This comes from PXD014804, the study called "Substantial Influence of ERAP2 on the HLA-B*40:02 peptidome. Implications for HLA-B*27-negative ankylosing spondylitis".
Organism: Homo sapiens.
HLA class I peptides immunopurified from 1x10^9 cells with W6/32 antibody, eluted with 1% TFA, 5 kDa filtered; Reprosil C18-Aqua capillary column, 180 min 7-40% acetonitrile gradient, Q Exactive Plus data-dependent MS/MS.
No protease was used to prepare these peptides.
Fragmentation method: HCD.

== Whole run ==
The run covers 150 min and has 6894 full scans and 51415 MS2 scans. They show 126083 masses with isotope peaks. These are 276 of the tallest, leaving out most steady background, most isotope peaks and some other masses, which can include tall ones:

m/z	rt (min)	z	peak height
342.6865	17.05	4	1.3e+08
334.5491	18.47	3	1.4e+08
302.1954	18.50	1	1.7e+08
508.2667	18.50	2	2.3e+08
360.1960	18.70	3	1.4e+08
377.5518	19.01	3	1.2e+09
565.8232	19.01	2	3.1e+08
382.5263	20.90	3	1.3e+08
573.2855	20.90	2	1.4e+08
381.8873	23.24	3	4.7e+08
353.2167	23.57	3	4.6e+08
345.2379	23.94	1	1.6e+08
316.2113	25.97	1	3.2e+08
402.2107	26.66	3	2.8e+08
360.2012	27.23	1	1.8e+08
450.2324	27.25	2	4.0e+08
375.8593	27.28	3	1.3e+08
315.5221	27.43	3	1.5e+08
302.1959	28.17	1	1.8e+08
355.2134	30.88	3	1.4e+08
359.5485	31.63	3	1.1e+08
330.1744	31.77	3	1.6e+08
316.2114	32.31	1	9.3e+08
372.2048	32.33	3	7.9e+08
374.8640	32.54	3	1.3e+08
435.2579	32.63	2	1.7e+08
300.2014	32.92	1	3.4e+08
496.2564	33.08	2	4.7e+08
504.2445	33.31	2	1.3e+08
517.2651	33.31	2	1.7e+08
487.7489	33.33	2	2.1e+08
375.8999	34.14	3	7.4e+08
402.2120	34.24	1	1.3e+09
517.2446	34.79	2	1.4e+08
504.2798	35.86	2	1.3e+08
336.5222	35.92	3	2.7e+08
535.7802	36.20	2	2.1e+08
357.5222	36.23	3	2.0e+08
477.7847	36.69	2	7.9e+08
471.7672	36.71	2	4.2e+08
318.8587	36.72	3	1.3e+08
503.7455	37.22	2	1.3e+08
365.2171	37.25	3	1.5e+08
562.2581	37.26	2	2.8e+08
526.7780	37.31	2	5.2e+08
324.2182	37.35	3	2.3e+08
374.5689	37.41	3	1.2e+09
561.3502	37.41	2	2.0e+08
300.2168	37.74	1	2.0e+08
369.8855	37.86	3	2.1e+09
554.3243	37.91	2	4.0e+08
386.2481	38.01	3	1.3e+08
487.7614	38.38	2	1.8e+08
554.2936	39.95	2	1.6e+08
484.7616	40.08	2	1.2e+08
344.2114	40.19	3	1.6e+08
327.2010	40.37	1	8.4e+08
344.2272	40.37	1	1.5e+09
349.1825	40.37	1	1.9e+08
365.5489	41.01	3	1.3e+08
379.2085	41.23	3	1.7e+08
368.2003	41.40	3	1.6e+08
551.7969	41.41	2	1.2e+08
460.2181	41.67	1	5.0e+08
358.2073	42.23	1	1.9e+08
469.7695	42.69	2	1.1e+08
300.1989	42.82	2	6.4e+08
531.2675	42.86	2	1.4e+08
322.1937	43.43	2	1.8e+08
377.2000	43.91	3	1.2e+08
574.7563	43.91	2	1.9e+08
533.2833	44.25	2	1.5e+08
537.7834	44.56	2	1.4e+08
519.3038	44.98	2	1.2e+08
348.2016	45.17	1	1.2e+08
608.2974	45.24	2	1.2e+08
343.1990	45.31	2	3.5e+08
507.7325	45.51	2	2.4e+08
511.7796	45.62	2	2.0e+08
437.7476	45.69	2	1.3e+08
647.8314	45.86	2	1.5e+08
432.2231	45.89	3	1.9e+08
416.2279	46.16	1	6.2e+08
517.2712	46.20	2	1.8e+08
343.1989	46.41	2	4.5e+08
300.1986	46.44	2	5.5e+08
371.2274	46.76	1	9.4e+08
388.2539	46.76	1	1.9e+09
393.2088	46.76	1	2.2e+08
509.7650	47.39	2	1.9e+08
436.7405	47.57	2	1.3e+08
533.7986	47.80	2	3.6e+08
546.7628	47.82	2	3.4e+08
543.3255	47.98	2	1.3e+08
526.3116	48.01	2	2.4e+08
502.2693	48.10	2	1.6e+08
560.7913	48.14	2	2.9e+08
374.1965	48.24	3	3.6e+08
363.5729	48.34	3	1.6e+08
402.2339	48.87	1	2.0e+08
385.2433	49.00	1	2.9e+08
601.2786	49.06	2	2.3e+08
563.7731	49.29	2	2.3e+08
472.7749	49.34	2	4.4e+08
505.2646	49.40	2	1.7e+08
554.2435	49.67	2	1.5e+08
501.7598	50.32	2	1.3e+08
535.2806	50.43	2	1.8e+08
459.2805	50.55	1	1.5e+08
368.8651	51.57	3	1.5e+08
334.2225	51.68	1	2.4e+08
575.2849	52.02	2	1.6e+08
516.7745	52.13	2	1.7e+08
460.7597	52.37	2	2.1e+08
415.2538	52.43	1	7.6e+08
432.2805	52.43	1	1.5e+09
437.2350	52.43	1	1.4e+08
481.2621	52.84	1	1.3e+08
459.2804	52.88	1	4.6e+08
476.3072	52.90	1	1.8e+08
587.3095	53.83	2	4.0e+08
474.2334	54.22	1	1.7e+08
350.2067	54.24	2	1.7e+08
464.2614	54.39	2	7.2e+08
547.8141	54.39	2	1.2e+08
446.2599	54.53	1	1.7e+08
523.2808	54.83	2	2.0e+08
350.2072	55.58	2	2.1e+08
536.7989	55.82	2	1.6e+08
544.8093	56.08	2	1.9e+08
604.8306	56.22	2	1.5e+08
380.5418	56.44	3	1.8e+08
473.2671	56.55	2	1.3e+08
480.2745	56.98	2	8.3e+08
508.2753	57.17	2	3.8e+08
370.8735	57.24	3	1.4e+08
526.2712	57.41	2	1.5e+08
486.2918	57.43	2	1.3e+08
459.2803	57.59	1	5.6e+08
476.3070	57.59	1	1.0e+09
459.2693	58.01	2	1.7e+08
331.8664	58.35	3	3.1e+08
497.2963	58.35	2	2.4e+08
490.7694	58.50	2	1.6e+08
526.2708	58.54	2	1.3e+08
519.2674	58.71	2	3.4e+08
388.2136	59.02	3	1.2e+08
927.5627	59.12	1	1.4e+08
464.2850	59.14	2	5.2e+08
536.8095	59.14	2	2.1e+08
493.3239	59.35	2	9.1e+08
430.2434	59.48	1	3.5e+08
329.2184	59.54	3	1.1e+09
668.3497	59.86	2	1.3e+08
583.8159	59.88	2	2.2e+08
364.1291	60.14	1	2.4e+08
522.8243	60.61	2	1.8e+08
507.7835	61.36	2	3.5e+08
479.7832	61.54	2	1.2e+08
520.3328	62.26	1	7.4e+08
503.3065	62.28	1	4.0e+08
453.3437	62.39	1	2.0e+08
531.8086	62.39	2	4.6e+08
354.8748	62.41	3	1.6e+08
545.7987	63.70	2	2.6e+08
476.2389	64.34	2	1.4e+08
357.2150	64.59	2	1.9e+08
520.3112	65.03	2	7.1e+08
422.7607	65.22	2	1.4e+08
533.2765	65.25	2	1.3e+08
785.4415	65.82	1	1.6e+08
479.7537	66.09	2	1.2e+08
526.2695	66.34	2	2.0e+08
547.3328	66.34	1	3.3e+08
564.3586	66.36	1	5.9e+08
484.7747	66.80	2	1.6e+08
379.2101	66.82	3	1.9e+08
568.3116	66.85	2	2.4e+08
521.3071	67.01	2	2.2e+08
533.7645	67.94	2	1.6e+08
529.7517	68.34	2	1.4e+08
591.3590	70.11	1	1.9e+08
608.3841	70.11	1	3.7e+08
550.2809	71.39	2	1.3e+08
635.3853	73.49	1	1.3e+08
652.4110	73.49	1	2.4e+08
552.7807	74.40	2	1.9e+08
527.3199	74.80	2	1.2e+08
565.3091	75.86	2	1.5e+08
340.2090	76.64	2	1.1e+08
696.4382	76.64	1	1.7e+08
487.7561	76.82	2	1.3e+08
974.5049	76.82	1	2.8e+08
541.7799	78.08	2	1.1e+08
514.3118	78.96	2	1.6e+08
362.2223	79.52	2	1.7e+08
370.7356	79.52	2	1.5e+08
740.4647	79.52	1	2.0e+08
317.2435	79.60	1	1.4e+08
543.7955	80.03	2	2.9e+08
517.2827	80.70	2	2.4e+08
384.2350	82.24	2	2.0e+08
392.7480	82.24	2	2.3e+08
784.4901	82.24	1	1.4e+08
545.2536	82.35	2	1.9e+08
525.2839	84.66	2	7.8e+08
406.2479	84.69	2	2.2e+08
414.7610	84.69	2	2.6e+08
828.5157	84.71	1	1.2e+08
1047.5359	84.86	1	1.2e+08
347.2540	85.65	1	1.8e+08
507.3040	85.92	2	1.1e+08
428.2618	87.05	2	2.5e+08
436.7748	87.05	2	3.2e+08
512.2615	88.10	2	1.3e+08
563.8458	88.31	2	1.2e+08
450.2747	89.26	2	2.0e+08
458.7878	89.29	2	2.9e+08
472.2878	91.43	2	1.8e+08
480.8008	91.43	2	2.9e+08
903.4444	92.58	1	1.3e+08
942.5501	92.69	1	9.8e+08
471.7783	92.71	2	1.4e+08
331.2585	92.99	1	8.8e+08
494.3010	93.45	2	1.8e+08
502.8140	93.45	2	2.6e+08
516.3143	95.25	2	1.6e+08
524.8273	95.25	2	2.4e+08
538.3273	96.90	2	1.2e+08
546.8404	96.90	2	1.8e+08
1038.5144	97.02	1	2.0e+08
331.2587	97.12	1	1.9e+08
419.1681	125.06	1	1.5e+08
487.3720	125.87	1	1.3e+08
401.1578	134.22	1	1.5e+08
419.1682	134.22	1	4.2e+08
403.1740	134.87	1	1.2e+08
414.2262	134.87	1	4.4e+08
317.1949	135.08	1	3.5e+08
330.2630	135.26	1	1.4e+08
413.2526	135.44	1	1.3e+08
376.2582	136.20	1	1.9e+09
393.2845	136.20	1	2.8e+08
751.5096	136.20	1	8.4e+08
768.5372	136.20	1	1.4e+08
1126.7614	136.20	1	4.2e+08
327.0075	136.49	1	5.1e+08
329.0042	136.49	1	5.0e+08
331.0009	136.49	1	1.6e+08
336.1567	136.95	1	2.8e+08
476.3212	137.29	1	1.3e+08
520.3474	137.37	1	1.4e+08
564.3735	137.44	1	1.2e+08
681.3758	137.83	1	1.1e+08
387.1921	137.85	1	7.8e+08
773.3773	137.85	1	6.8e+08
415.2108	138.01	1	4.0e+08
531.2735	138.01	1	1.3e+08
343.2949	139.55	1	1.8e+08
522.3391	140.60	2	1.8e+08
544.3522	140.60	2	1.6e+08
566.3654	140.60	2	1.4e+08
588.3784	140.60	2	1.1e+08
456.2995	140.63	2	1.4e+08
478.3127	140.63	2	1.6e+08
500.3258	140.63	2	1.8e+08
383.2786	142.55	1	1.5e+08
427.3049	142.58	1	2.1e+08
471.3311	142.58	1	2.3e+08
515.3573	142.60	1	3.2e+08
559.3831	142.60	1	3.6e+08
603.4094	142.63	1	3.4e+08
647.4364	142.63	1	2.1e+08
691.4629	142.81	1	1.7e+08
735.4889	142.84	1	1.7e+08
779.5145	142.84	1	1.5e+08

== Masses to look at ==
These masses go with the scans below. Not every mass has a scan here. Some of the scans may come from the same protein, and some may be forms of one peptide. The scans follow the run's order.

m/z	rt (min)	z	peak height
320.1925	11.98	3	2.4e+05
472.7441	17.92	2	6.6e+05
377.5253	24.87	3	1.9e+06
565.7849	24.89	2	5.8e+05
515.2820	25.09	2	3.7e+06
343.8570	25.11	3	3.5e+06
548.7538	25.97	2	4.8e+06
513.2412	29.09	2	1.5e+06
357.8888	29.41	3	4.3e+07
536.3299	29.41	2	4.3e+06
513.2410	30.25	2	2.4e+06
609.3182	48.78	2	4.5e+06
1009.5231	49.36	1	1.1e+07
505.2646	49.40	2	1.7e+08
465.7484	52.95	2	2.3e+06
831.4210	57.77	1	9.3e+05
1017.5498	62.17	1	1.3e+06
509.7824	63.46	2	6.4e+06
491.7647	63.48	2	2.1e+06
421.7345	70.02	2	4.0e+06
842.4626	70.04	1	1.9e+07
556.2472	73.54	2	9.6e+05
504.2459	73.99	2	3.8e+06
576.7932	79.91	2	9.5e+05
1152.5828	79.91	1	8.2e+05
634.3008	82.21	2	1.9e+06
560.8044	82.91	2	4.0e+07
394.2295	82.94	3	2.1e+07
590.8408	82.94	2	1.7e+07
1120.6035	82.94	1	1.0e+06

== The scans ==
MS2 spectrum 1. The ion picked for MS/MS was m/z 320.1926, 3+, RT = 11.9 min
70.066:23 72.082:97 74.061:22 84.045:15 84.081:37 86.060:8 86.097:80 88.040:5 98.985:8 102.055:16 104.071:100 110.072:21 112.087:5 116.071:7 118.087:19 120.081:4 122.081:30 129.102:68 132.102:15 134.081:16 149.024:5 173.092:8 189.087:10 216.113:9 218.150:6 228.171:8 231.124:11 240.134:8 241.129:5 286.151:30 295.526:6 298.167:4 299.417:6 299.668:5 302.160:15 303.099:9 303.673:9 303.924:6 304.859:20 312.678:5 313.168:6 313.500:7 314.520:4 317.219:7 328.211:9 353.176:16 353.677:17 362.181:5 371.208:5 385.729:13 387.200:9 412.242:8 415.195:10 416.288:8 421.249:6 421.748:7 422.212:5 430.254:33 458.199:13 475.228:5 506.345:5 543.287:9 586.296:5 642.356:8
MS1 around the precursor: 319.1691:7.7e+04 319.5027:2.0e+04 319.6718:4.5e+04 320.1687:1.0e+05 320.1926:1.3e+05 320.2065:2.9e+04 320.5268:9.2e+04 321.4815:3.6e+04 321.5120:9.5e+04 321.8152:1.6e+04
Matched peaks:
118.087 y1 +V
317.219 y3 +KA
416.288 y4 +V
286.151 b2 +RE
415.195 b3 +E
543.287 b4 +K
642.356 b5 +V
385.729 b6^2+ +K
421.249 b7^2+ +A
328.211 y6-18^2+
312.678 b5-18^2+
313.168 b5-17^2+
412.242 b7-18^2+
387.200 a3
314.520 p-17^3+
72.082 imm. V
84.045 imm. E-18
84.081 imm. K-17
102.055 imm. E
112.087 imm. R-17
Candidates, best first:
1. REEKVKAV (strong, 90%)
From: Dynein axonemal heavy chain 17 (DNAH17, Q9UFH2)

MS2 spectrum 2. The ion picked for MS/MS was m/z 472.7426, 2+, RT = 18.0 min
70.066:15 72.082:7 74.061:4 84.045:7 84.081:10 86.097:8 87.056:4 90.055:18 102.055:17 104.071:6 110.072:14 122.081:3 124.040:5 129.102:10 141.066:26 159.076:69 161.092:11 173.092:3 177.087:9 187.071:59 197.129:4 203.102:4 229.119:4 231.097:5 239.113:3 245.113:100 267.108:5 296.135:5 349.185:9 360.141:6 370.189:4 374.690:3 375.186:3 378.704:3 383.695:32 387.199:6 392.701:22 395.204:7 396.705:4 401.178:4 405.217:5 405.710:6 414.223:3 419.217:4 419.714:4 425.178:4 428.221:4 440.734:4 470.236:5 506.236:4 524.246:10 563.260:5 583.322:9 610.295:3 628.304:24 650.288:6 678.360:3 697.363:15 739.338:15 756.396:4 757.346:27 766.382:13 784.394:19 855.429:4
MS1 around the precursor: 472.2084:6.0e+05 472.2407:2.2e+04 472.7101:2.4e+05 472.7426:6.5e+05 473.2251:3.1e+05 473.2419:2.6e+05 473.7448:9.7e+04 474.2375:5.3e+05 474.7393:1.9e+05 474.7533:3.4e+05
Matched peaks:
90.055 y1 +A
161.092 y2 +A
231.097 b2 +TE
387.199 b3 +R
583.322 b5 +PV
697.363 b6 +N
349.185 b6^2+
784.394 b7 +S
392.701 b7^2+
855.429 b8 +A
428.221 b8^2+
766.382 b7-18
383.695 b7-18^2+
419.217 b8-18^2+
74.061 a1
203.102 a2
756.396 a7
70.066 imm. P
72.082 imm. V
84.045 imm. E-18
87.056 imm. N
102.055 imm. E
Candidates, best first:
1. TERPVNSAA (very strong, 99%)
From: Eukaryotic translation initiation factor 3 subunit I (EIF3I, Q13347)

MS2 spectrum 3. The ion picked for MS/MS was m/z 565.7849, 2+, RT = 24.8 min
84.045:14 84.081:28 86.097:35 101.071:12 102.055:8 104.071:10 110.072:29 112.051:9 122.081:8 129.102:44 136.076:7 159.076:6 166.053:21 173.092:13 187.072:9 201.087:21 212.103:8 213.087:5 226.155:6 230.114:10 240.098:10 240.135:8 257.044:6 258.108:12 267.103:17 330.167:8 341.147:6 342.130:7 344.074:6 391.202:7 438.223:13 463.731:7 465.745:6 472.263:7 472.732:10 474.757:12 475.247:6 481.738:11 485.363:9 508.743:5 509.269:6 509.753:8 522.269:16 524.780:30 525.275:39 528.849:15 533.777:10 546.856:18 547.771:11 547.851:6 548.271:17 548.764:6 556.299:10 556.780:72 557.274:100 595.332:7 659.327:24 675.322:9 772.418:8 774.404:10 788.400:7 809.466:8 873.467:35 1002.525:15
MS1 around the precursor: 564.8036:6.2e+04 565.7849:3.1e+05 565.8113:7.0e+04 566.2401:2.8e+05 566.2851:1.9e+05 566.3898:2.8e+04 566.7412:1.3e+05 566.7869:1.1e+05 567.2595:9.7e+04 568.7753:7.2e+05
Matched peaks:
166.053 y1 +M(+15.99)
267.103 y2 +T
522.269 y4 +RV
659.327 y5 +H
330.167 y5^2+
772.418 y6 +L
873.467 y7 +T
258.108 b2 +QE
595.332 y5-64
809.466 y7-64
240.098 b2-18
341.147 b3-18
342.130 b3-17
474.757 b8-17^2+
101.071 a1
230.114 a2
556.780 p-18^2+
557.274 p-17^2+
84.045 imm. E-18
86.097 imm. L/I
102.055 imm. E
110.072 imm. H
Candidates, best first:
1. QETLHRVTM(+15.99) (very strong, 99%)
From: Dynein axonemal heavy chain 17 (DNAH17, Q9UFH2)

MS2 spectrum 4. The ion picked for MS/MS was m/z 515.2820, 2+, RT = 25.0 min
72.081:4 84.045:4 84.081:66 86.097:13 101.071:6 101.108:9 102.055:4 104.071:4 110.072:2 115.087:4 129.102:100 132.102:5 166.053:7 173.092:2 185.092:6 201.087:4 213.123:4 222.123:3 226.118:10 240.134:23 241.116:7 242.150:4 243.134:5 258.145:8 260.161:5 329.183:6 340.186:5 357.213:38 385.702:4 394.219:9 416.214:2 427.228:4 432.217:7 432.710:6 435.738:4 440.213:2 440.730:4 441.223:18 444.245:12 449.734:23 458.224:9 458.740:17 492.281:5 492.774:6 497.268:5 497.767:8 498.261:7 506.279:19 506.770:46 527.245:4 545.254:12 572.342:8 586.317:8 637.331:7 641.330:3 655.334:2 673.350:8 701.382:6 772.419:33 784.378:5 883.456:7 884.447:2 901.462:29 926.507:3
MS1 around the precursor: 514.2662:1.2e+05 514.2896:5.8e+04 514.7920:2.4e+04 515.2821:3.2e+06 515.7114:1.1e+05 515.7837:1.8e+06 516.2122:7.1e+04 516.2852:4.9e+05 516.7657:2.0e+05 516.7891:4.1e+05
Matched peaks:
132.102 y1 +L
260.161 y2 +Q
357.213 y3 +P
444.245 y4 +S
572.342 y5 +K
701.382 y6 +E
772.419 y7 +A
901.462 y8 +E
258.145 b2 +KE
329.183 b3 +A
458.224 b4 +E
586.317 b5 +K
673.350 b6 +S
385.702 b7^2+ +P
449.734 b8^2+ +Q
242.150 y2-18
243.134 y2-17
340.186 y3-17
883.456 y8-18
240.134 b2-18
241.116 b2-17
440.213 b4-18
655.334 b6-18
440.730 b8-18^2+
441.223 b8-17^2+
101.108 a1
506.279 p-18^2+
506.770 p-17^2+
173.092 int EA-28
185.092 int SP
201.087 int EA
226.118 int PQ
416.214 int AEKS
84.045 imm. E-18
84.081 imm. K-17
86.097 imm. L/I
101.071 imm. Q
102.055 imm. E
Candidates, best first:
1. KEAEKSPQL (very strong, 99%)
From: WD repeat-containing protein WRAP73 (WRAP73, Q9P2S5)

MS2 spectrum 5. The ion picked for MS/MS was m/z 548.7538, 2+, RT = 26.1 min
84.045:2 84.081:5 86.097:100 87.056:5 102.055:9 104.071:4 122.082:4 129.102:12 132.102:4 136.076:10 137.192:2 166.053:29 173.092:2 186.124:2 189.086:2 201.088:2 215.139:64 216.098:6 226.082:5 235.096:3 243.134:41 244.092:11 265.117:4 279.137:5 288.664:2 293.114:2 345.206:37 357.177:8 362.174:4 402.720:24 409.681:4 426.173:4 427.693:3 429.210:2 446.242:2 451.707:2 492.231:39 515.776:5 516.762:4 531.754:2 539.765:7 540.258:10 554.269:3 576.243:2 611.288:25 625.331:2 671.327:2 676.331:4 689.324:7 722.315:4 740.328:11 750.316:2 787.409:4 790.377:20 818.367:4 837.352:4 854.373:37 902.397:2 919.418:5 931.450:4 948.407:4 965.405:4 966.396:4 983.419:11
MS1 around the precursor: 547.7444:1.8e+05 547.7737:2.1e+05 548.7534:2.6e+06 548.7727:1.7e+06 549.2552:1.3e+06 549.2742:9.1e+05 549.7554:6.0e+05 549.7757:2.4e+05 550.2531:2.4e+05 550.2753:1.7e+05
Matched peaks:
132.102 y1 +L
279.137 y2 +M(+15.99)
611.288 y5 +AFN
740.328 y6 +E
244.092 b2 +NE
357.177 b3 +L
818.367 b7
965.405 b8 +M(+15.99)
215.139 y2-64
676.331 y6-64
722.315 y6-18
226.082 b2-18
87.056 a1
216.098 a2
790.377 a7
84.045 imm. E-18
86.097 imm. L/I
102.055 imm. E
Candidates, best first:
1. NELEAFNM(+15.99)L (very strong, 99%)
From: Probable methyltransferase-like protein 25 (METTL25, Q8N6Q8)

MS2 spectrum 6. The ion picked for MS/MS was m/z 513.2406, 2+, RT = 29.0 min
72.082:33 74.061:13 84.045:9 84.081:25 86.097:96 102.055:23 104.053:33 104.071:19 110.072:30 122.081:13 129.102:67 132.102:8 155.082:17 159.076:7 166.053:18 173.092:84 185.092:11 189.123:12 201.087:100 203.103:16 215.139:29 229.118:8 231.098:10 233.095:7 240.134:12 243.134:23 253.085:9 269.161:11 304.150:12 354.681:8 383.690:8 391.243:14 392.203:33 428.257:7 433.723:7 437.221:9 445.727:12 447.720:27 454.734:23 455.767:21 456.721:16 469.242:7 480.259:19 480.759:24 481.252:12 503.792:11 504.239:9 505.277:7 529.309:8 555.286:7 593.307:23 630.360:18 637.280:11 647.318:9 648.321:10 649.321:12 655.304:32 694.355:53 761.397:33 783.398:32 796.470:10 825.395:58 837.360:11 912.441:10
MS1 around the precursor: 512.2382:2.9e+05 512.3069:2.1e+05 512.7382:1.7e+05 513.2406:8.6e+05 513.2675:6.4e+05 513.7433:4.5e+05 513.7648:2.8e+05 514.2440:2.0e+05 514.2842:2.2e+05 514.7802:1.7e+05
Matched peaks:
189.123 y2 +VA
593.307 y5 +TRM(+15.99)
694.355 y6 +T
825.395 y7 +M
201.087 b2 +AE
837.360 b7
529.309 y5-64
630.360 y6-64
761.397 y7-64
173.092 a2
504.239 p-18^2+
72.082 imm. V
74.061 imm. T
84.045 imm. E-18
102.055 imm. E
104.053 imm. M
Candidates, best first:
1. AEMTTRM(+15.99)VA (very strong, 99%)
From: Proteasome subunit beta type-10 (PSMB10, P40306)
Probably co-isolated: IEKGEAEHL [z=2] - y1 132.102, b2 243.134, y2 269.161, y4 469.242, y6 655.304, y7 783.398, y8 912.441

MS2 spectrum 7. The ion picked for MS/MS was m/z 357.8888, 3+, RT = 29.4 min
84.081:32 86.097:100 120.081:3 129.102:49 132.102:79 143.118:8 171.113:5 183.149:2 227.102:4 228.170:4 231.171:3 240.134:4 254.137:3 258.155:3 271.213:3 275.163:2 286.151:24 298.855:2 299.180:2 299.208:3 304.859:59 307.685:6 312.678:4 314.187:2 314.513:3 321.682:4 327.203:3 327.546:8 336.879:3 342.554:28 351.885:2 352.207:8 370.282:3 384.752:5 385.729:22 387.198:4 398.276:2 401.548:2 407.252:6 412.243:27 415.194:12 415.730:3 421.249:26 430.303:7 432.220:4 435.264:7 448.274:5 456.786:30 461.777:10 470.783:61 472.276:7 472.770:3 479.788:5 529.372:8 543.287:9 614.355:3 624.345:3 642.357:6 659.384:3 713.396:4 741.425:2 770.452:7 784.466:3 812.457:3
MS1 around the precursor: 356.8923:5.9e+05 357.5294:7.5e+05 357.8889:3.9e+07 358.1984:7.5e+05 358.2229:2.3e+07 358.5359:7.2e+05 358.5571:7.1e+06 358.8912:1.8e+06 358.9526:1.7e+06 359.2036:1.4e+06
Relative to scan 1, the neutral mass is about 113.09 Da heavier. Recurring here: that scan's b2, b3, b4, b5, b6^2+ and b7^2+. Moved by the same mass: that scan's y1 to 231.171 (y2 here), y3 to 430.303 (y4 here), y4 to 529.372 (y5 here).
Matched peaks:
132.102 y1 +L
231.171 y2 +V
430.303 y4 +KA
529.372 y5 +V
286.151 b2 +RE
415.194 b3 +E
543.287 b4 +K
642.357 b5 +V
321.682 b5^2+
770.452 b6 +K
385.729 b6^2+
421.249 b7^2+ +A
470.783 b8^2+ +V
384.752 y7-18^2+
624.345 b5-18
312.678 b5-18^2+
412.243 b7-18^2+
461.777 b8-18^2+
258.155 a2
387.198 a3
351.885 p-18^3+
143.118 int AV-28
171.113 int AV
228.170 int KV
299.208 int VKA
398.276 int VKAV
84.081 imm. K-17
86.097 imm. L/I
Candidates, best first:
1. REEKVKAVL (very strong, 99%)
From: Dynein axonemal heavy chain 17 (DNAH17, Q9UFH2)

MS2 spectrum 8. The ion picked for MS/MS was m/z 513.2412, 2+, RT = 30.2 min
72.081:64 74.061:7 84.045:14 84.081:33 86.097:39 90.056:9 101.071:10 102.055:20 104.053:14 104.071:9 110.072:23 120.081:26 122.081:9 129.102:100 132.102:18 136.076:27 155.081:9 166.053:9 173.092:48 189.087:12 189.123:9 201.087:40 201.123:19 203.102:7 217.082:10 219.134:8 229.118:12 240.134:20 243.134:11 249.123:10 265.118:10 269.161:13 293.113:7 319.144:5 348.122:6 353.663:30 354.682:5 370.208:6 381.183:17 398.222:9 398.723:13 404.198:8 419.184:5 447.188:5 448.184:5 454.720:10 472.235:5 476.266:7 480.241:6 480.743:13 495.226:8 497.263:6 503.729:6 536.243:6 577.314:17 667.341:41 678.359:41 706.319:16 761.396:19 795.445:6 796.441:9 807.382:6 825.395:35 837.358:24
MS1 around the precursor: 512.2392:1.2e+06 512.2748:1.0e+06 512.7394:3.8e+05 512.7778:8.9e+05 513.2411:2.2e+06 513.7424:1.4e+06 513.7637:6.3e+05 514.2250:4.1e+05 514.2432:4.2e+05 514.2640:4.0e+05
The same precursor as scan 6. A modification may sit on another residue here, which would move the fragments between the two sites. Shared peaks include that scan's b2, b7, y2 and y7.
Matched peaks:
90.056 y1 +A
189.123 y2 +V
476.266 y4 +RM
577.314 y5 +T
678.359 y6 +T
825.395 y7 +M(+15.99)
201.087 b2 +AE
348.122 b3 +M(+15.99)
706.319 b6 +TTR
353.663 b6^2+
837.358 b7 +M
419.184 b7^2+
761.396 y7-64
807.382 y7-18
404.198 y7-18^2+
173.092 a2
72.081 imm. V
74.061 imm. T
84.045 imm. E-18
102.055 imm. E
104.053 imm. M
Candidates, best first:
1. AEM(+15.99)TTRMVA (very strong, 99%)
From: Proteasome subunit beta type-10 (PSMB10, P40306)

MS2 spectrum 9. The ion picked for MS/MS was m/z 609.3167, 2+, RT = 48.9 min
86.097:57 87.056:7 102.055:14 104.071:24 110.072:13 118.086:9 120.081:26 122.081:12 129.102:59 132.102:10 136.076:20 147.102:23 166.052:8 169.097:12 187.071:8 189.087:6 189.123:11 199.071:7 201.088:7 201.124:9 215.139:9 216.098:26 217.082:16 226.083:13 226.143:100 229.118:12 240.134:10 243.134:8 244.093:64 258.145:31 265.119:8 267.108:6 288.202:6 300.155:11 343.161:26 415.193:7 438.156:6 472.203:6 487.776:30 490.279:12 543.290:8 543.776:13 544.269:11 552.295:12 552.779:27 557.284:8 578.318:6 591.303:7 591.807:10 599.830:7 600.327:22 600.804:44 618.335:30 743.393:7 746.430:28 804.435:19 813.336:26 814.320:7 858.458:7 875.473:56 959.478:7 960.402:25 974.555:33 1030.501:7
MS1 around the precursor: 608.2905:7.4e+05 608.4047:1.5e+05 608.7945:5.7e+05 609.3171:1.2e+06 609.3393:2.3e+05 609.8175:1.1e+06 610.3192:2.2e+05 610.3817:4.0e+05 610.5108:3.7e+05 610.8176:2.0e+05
Matched peaks: none
Candidates, best first: no confident match

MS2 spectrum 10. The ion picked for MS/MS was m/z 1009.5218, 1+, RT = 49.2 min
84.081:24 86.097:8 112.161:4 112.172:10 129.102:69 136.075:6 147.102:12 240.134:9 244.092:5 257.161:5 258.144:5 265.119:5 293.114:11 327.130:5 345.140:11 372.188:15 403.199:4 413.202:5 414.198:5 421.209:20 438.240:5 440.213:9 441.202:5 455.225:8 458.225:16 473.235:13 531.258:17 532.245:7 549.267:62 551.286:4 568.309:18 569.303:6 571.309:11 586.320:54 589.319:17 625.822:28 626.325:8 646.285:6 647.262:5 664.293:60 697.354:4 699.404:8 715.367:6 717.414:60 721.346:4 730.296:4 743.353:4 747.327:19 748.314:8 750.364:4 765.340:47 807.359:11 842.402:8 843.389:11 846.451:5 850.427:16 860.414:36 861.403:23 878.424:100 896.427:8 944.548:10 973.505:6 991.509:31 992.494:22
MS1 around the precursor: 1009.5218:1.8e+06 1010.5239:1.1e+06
Matched peaks:
589.319 y5
717.414 y6 +K
846.451 y7 +E
293.114 b2 +YE
421.209 b3 +K
549.267 b4 +Q
664.293 b5 +D
765.340 b6 +T
878.424 b7 +L
571.309 y5-18
699.404 y6-18
531.258 b4-18
532.245 b4-17
646.285 b5-18
647.262 b5-17
747.327 b6-18
748.314 b6-17
860.414 b7-18
861.403 b7-17
265.119 a2
850.427 a7
991.509 p-18
992.494 p-17
240.134 int EK-18
244.092 int QD
257.161 int KQ
258.144 int EK
327.130 int QDT-18
345.140 int QDT
372.188 int KQD
458.225 int QDTL
473.235 int KQDT
84.081 imm. K-17
86.097 imm. L/I
136.075 imm. Y
Candidates, best first:
1. YEKQDTLL (very strong, 99%)
From: Dolichyl-diphosphooligosaccharide--protein glycosyltransferase subunit STT3A (STT3A, P46977)

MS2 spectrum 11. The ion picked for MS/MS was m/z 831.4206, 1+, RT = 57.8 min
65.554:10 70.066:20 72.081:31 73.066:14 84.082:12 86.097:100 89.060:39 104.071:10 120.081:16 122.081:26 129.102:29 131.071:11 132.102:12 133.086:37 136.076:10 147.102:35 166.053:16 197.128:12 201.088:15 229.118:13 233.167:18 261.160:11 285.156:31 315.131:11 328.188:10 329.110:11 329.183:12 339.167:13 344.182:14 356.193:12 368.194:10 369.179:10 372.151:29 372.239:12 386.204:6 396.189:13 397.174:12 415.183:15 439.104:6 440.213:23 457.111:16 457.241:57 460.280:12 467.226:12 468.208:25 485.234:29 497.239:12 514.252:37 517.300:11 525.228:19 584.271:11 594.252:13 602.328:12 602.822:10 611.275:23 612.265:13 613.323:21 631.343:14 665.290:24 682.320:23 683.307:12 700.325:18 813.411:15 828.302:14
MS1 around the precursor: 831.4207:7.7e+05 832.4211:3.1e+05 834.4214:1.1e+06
Matched peaks:
132.102 y1 +L
460.280 y5
517.300 y6 +G
631.343 y7 +N
201.088 b2 +AE
315.131 b3 +N
372.151 b4 +G
485.234 b5 +L
700.325 b8 +GSA
329.183 y4-18
467.226 b5-18
468.208 b5-17
525.228 b6-17
611.275 b7-18
612.265 b7-17
682.320 b8-18
683.307 b8-17
457.241 a5
813.411 p-18
285.156 int NGL
86.097 imm. L/I
Candidates, best first:
1. AENGLGSAL (very strong, 99%)
From: Chromodomain Y-like protein 2 (CDYL2, Q8N8U2)

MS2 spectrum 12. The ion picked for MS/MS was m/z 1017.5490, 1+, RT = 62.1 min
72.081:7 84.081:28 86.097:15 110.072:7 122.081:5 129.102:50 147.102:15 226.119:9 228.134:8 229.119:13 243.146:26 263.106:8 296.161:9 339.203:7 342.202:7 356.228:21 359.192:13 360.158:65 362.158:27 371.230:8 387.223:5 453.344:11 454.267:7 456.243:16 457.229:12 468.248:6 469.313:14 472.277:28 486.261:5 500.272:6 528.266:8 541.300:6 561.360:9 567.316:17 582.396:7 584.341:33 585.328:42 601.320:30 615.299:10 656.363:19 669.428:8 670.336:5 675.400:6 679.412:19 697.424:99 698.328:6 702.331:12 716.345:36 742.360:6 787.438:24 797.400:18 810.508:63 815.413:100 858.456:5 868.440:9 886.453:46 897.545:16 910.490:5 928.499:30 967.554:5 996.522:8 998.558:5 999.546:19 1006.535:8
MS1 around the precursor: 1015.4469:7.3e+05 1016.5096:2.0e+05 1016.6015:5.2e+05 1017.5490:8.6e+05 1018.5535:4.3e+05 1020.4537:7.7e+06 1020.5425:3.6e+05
Matched peaks:
371.230 b3 +KEL
500.272 b4 +E
615.299 b5 +D
702.331 b6 +S
815.413 b7 +L
928.499 b8 +L
797.400 b7-18
910.490 b8-18
999.546 p-18
84.081 imm. K-17
86.097 imm. L/I
Candidates, best first:
1. KELEDSLLA (strong, 90%)
From: Dynein axonemal heavy chain 17 (DNAH17, Q9UFH2)
Probably co-isolated: TEKLEDVAL [z=1] - b3 359.192, b4 472.277, b5 601.320, b6 716.345, b8 886.453

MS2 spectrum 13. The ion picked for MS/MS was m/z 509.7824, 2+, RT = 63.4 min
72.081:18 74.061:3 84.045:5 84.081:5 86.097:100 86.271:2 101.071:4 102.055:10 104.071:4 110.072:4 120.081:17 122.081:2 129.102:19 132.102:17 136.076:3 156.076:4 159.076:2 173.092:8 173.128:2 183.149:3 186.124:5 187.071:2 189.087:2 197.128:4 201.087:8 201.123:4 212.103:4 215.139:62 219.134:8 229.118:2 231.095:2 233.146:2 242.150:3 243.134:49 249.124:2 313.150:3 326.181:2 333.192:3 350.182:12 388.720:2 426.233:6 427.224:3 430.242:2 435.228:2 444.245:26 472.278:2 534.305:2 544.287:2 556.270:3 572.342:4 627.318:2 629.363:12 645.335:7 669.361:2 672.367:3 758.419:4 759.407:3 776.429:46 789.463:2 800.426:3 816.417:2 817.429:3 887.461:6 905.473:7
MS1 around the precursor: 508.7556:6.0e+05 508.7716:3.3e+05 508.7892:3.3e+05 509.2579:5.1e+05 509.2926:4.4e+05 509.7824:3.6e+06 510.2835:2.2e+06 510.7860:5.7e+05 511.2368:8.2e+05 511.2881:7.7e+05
Matched peaks:
132.102 y1 +L
444.245 y4 +PNT
572.342 y5 +K
629.363 y6 +G
776.429 y7 +F
388.720 y7^2+
905.473 y8 +E
243.134 b2 +LE
672.367 b6
887.461 b8 +NT
426.233 y4-18
758.419 y7-18
759.407 y7-17
435.228 b8-18^2+
215.139 a2
186.124 int GK
212.103 int PN
313.150 int PNT
333.192 int FGK
430.242 int FGKP
74.061 imm. T
84.045 imm. E-18
84.081 imm. K-17
86.097 imm. L/I
102.055 imm. E
120.081 imm. F
Candidates, best first:
1. LEFGKPNTL (very strong, 99%)
From: HLA class II histocompatibility antigen, DM alpha chain (HLA-DMA, P28067)

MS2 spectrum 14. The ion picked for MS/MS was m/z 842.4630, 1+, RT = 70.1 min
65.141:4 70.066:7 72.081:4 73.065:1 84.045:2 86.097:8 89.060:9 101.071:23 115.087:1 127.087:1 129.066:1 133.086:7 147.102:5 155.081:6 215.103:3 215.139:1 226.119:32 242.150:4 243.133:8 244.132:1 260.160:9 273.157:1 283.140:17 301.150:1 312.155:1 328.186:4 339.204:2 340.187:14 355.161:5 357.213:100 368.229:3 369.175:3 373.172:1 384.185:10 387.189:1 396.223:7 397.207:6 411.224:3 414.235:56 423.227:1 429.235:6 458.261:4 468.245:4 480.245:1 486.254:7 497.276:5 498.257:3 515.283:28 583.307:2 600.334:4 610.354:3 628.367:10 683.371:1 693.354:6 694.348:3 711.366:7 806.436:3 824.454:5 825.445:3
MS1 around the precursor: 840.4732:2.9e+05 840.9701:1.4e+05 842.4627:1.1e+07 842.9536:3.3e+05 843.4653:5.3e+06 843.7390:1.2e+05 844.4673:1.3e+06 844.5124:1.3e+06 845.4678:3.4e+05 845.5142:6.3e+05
Matched peaks:
260.160 y2 +QL
357.213 y3 +P
414.235 y4 +G
515.283 y5 +T
628.367 y6 +L
215.103 b2 +VD
328.186 b3 +L
429.235 b4 +T
486.254 b5 +G
583.307 b6 +P
711.366 b7 +Q
242.150 y2-18
339.204 y3-18
396.223 y4-18
397.207 y4-17
497.276 y5-18
498.257 y5-17
610.354 y6-18
411.224 b4-18
468.245 b5-18
693.354 b7-18
458.261 a5
683.371 a7
824.454 p-18
127.087 int GP-28
155.081 int GP
215.139 int LT
226.119 int PQ
283.140 int GPQ
384.185 int TGPQ
387.189 int DLTG
70.066 imm. P
72.081 imm. V
84.045 imm. Q-17
86.097 imm. L/I
101.071 imm. Q
Candidates, best first:
1. VDLTGPQL (very strong, 99%)
From: Proteasome subunit beta type-10 (PSMB10, P40306)

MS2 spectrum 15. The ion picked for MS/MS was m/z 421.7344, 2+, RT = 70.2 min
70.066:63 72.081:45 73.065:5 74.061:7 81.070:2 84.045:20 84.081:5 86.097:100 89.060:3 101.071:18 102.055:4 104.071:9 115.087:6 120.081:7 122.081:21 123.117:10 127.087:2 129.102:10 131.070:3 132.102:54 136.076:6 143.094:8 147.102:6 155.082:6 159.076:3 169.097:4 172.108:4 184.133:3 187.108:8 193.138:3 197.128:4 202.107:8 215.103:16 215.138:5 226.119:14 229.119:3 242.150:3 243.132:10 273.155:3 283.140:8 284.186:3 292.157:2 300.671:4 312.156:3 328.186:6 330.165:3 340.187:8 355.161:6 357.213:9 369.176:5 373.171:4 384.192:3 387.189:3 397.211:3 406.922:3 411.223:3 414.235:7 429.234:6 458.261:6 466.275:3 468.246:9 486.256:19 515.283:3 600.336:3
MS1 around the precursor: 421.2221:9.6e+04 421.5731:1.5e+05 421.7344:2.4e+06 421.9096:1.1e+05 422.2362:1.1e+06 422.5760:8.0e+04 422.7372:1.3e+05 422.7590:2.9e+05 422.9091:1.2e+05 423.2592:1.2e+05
The same neutral mass as scan 14, at another charge and at about the same time. The peaks in common include that scan's b2, b3, b4, b5, y3, y4 and y5.
Matched peaks:
132.102 y1 +L
357.213 y3 +PQ
414.235 y4 +G
515.283 y5 +T
215.103 b2 +VD
328.186 b3 +L
429.234 b4 +T
486.256 b5 +G
242.150 y2-18
243.132 y2-17
340.187 y3-17
397.211 y4-17
411.223 b4-18
468.246 b5-18
187.108 a2
458.261 a5
127.087 int GP-28
155.082 int GP
159.076 int TG
197.128 int LT-18
215.138 int LT
226.119 int PQ
229.119 int DL
283.140 int GPQ
312.156 int DLT-18
330.165 int DLT
387.189 int DLTG
70.066 imm. P
72.081 imm. V
74.061 imm. T
84.045 imm. Q-17
86.097 imm. L/I
101.071 imm. Q
Candidates, best first:
1. VDLTGPQL (very strong, 99%)
From: Proteasome subunit beta type-10 (PSMB10, P40306)

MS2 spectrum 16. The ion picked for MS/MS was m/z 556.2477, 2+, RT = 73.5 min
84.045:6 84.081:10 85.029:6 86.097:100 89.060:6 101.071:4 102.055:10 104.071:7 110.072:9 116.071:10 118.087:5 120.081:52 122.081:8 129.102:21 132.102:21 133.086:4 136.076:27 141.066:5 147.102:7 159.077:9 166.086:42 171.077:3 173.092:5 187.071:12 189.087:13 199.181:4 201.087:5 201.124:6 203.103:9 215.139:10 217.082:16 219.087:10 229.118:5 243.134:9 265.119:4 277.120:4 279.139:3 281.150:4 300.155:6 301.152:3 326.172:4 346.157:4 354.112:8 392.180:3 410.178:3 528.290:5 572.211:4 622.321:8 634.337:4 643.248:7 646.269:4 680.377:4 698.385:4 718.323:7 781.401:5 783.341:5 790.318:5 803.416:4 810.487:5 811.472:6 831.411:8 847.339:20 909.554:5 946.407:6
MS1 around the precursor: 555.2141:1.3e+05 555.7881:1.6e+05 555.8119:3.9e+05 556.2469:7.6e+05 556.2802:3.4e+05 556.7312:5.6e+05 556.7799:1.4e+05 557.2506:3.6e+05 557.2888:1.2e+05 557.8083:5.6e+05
Matched peaks:
166.086 y1 +F
217.082 b2 +SE
572.211 b5 +HM(+15.99)A
643.248 b6 +A
790.318 b7 +F
847.339 b8 +G
946.407 b9 +V
831.411 y8-64
783.341 b8-64
189.087 a2
84.045 imm. E-18
102.055 imm. E
110.072 imm. H
120.081 imm. F
Candidates, best first:
1. SEHM(+15.99)AAFGVF (very strong, 99%)
From: Dolichyl-diphosphooligosaccharide--protein glycosyltransferase subunit STT3A (STT3A, P46977)

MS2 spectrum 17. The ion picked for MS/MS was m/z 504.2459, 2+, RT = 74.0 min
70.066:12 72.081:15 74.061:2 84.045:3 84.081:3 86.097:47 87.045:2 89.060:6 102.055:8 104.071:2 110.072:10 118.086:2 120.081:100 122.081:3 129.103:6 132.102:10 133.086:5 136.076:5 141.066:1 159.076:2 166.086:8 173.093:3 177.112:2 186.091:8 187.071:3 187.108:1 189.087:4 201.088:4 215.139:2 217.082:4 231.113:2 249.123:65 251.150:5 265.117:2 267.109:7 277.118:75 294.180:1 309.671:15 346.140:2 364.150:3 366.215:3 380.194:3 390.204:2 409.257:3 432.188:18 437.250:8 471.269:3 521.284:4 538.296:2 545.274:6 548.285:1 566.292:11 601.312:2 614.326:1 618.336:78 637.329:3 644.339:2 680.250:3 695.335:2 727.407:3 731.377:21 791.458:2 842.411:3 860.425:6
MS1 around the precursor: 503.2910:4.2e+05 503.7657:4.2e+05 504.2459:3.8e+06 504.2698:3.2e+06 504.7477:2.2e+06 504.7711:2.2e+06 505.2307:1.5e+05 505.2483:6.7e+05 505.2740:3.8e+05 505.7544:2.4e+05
Matched peaks:
166.086 y1 +F
432.188 y3 +HE
545.274 y4 +I
644.339 y5 +V
731.377 y6 +S
860.425 y7 +E
277.118 b2 +FE
364.150 b3 +S
842.411 b7
346.140 b3-18
249.123 a2
187.108 int SV
189.087 int ES-28
217.082 int ES
251.150 int IH
267.109 int HE
380.194 int IHE
437.250 int SVIH
72.081 imm. V
84.045 imm. E-18
86.097 imm. L/I
102.055 imm. E
110.072 imm. H
120.081 imm. F
Candidates, best first:
1. FESVIHEF (very strong, 99%)
From: Dolichyl-diphosphooligosaccharide--protein glycosyltransferase subunit STT3A (STT3A, P46977)

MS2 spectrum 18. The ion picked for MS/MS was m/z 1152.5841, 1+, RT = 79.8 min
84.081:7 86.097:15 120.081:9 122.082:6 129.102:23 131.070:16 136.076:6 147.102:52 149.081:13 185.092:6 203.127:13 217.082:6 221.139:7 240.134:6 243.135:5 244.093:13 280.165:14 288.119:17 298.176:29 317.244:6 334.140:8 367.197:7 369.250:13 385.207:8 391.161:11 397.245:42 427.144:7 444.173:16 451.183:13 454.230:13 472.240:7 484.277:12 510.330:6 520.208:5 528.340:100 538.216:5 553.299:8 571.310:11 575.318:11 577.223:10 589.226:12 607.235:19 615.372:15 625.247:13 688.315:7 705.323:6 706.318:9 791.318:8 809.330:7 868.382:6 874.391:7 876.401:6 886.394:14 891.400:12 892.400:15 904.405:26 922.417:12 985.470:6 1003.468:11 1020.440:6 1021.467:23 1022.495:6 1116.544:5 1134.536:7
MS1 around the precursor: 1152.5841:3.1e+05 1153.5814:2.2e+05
Matched peaks:
528.340 y5
615.372 y6 +S
217.082 b2 +SE
288.119 b3 +A
451.183 b4 +Y
538.216 b5 +S
625.247 b6 +S
809.330 b8 +PS
922.417 b9 +I
510.330 y5-18
520.208 b5-18
607.235 b6-18
791.318 b8-18
904.405 b9-18
1003.468 b10-18
280.165 int PSI-18
298.176 int PSI
385.207 int SPSI
397.245 int PSIV
86.097 imm. L/I
136.076 imm. Y
Candidates, best first:
1. SEAYSSPSIVL (very strong, 99%)
From: Dolichyl-diphosphooligosaccharide--protein glycosyltransferase subunit STT3A (STT3A, P46977)

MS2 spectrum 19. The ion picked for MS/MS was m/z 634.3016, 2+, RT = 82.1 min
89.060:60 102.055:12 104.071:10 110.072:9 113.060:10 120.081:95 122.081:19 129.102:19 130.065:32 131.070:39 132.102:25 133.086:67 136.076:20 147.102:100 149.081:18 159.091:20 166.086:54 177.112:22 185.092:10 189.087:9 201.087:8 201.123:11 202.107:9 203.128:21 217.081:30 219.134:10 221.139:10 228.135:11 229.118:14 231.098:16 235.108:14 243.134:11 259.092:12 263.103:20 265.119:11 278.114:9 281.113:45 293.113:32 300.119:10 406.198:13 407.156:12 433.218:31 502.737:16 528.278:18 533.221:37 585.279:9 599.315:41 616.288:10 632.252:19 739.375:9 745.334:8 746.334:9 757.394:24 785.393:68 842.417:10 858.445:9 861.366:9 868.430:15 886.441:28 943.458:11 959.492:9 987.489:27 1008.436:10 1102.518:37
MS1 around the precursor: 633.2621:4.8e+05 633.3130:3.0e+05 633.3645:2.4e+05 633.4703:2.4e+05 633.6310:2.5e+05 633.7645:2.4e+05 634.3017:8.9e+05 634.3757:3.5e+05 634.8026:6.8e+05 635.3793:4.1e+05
Matched peaks:
166.086 y1 +F
281.113 y2 +D
528.278 b4
599.315 b5 +A
785.393 b6 +W
886.441 b7 +T
987.489 b8 +T
1102.518 b9 +D
263.103 y2-18
868.430 b7-18
757.394 a6
858.445 a7
959.492 a8
102.055 imm. E
120.081 imm. F
159.091 imm. W
Candidates, best first:
1. RELEAWTTDF (very strong, 99%)
From: Dynein axonemal heavy chain 17 (DNAH17, Q9UFH2)

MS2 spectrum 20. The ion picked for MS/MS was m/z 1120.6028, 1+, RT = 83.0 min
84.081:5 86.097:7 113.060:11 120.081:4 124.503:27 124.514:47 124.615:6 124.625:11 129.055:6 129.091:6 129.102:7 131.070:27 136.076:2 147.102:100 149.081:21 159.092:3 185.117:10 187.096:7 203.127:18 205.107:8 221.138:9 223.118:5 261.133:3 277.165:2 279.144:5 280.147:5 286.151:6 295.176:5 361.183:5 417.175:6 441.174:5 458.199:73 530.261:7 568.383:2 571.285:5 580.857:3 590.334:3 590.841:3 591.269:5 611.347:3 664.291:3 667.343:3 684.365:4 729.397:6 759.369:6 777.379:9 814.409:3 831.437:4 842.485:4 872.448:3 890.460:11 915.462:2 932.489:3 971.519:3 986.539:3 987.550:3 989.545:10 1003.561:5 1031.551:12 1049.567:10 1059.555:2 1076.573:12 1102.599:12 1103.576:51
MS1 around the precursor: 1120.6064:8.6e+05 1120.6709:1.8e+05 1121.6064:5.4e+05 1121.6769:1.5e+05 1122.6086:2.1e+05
Matched peaks:
286.151 b2 +RE
458.199 b4 +GD
571.285 b5 +L
684.365 b6 +L
831.437 b7 +F
932.489 b8 +T
1031.551 b9 +V
667.343 b6-17
814.409 b7-17
915.462 b8-17
1003.561 a9
1102.599 p-18
1103.576 p-17
86.097 imm. L/I
120.081 imm. F
Candidates, best first:
1. REGDLLFTVA (very strong, 99%)
From: Eukaryotic translation initiation factor 3 subunit I (EIF3I, Q13347)

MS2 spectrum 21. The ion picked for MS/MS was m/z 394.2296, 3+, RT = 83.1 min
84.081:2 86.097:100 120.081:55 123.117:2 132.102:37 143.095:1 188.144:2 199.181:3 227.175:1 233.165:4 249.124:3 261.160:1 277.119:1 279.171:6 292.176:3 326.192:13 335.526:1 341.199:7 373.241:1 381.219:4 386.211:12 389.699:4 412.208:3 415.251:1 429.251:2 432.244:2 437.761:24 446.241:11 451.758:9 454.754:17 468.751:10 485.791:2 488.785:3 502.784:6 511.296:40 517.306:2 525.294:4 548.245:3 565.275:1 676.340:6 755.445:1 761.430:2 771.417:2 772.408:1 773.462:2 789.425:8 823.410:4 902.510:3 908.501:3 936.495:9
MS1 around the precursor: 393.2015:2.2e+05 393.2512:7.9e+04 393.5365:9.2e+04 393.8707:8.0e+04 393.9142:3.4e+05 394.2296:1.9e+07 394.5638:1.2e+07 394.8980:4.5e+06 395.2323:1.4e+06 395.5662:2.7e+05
Matched peaks:
132.102 y1 +L
279.171 y2 +F
517.306 y8^2+
277.119 b2 +FE
548.245 b4 +RD
676.340 b5 +K
789.425 b6 +L
902.510 b7 +I
451.758 b7^2+
525.294 b8^2+ +F
261.160 y2-18
771.417 b6-18
386.211 b6-18^2+
249.124 a2
761.430 a6
199.181 int LI-28
227.175 int LI
84.081 imm. K-17
86.097 imm. L/I
120.081 imm. F
Candidates, best first:
1. FERDKLIFL (very strong, 99%)
From: Dynein axonemal heavy chain 17 (DNAH17, Q9UFH2)

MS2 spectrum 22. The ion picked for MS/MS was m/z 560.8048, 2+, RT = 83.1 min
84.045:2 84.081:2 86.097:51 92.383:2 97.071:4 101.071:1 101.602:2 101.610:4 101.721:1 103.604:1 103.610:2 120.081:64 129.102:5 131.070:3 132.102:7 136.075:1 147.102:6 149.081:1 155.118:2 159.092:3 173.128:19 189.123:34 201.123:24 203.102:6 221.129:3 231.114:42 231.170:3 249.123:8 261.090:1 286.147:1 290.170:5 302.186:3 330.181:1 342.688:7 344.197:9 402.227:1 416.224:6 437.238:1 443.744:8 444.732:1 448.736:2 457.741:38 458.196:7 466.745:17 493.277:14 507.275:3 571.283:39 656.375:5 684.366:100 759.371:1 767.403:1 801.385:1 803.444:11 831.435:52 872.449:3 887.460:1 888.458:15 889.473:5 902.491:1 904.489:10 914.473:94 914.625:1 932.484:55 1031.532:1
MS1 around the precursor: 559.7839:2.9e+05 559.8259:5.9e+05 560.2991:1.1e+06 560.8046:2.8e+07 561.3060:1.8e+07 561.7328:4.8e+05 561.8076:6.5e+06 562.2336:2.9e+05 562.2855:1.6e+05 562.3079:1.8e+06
Same neutral mass as scan 20, at another charge and at about the same time. The peaks in common include that scan's b2, b4, b5, b6, b7 and b8.
Matched peaks:
189.123 y2 +VA
290.170 y3 +T
437.238 y4 +F
286.147 b2 +RE
458.196 b4 +GD
571.283 b5 +L
684.366 b6 +L
342.688 b6^2+
831.435 b7 +F
416.224 b7^2+
932.484 b8 +T
466.745 b8^2+
914.473 b8-18
457.741 b8-18^2+
507.275 b9-18^2+
656.375 a6
803.444 a7
904.489 a8
173.128 int TV-28
201.123 int TV
221.129 int FT-28
231.114 int FT-18
249.123 int FT
84.045 imm. E-18
86.097 imm. L/I
120.081 imm. F
Candidates, best first:
1. REGDLLFTVA (very strong, 99%)
From: Eukaryotic translation initiation factor 3 subunit I (EIF3I, Q13347)

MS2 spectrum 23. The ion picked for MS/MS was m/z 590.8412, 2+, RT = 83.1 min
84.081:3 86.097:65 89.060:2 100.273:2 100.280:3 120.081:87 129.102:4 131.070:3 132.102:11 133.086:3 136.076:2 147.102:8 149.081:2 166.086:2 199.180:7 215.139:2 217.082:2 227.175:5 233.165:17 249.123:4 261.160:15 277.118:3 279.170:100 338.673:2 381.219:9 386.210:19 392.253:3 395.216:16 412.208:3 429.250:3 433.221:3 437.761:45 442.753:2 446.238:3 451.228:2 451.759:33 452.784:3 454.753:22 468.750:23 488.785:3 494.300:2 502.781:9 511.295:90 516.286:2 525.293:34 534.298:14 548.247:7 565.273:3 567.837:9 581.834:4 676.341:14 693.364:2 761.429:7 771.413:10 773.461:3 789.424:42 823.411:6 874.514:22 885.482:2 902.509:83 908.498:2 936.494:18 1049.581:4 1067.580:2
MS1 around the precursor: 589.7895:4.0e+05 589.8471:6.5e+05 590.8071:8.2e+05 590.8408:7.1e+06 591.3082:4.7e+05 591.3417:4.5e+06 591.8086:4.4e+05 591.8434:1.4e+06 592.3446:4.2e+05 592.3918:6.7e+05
The same neutral mass as scan 21, at another charge and at about the same time. Recurring here: that scan's b4, b5, b6, b7, b7^2+, b8^2+, y1 and y2.
Matched peaks:
132.102 y1 +L
279.170 y2 +F
392.253 y3 +I
452.784 y7^2+
277.118 b2 +FE
433.221 b3 +R
548.247 b4 +D
676.341 b5 +K
338.673 b5^2+
789.424 b6 +L
395.216 b6^2+
902.509 b7 +I
451.759 b7^2+
1049.581 b8 +F
525.293 b8^2+
261.160 y2-18
771.413 b6-18
386.210 b6-18^2+
885.482 b7-17
442.753 b7-18^2+
516.286 b8-18^2+
249.123 a2
761.429 a6
874.514 a7
581.834 p-18^2+
199.180 int LI-28
227.175 int LI
84.081 imm. K-17
86.097 imm. L/I
120.081 imm. F
Candidates, best first:
1. FERDKLIFL (very strong, 99%)
From: Dynein axonemal heavy chain 17 (DNAH17, Q9UFH2)

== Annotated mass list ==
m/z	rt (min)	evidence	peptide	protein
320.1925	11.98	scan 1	REEKVKAV	DNAH17
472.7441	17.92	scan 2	TERPVNSAA	EIF3I
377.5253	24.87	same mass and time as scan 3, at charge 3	QETLHRVTM(+15.99)	DNAH17
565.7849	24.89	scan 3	QETLHRVTM(+15.99)	DNAH17
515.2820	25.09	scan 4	KEAEKSPQL	WRAP73
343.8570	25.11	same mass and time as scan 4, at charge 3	KEAEKSPQL	WRAP73
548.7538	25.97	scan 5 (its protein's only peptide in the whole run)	NELEAFNM(+15.99)L	METTL25 (rests on one peptide)
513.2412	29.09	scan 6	AEMTTRM(+15.99)VA	PSMB10
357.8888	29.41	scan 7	REEKVKAVL	DNAH17
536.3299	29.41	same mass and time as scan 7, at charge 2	REEKVKAVL	DNAH17
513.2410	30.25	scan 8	AEM(+15.99)TTRMVA	PSMB10
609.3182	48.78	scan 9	unknown	-
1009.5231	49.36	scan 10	YEKQDTLL	STT3A
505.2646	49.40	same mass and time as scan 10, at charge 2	YEKQDTLL	STT3A
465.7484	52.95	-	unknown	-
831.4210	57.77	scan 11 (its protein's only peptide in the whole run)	AENGLGSAL	CDYL2 (rests on one peptide)
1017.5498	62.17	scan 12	KELEDSLLA	DNAH17
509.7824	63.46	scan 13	LEFGKPNTL	HLA-DMA
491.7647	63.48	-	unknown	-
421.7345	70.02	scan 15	VDLTGPQL	PSMB10
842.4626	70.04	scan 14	VDLTGPQL	PSMB10
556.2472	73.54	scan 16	SEHM(+15.99)AAFGVF	STT3A
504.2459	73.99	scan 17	FESVIHEF	STT3A
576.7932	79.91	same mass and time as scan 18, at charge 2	SEAYSSPSIVL	STT3A
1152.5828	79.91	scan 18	SEAYSSPSIVL	STT3A
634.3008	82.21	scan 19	RELEAWTTDF	DNAH17
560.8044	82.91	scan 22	REGDLLFTVA	EIF3I
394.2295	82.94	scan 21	FERDKLIFL	DNAH17
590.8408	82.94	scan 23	FERDKLIFL	DNAH17
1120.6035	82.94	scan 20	REGDLLFTVA	EIF3I

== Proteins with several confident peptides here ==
- Scans 1, 3, 7, 12, 19, 21 and 23: 6 peptides of Dynein axonemal heavy chain 17 (DNAH17, Q9UFH2). These scans cover residues 2702-2710, 3593-3601, 3723-3731, 4193-4201 and 4305-4314 of its 4462 residues.
- Scans 2, 20 and 22: 2 peptides of Eukaryotic translation initiation factor 3 subunit I (EIF3I, Q13347). These scans cover residues 20-29 and 228-236 of its 325 residues.
- Scans 6, 8, 14 and 15: 2 peptides of Proteasome subunit beta type-10 (PSMB10, P40306). These scans cover residues 91-99 and 142-149 of its 273 residues.
- Scans 10, 16, 17 and 18: 4 peptides of Dolichyl-diphosphooligosaccharide--protein glycosyltransferase subunit STT3A (STT3A, P46977). These scans cover residues 11-18, 41-48, 265-274 and 480-490 of its 705 residues.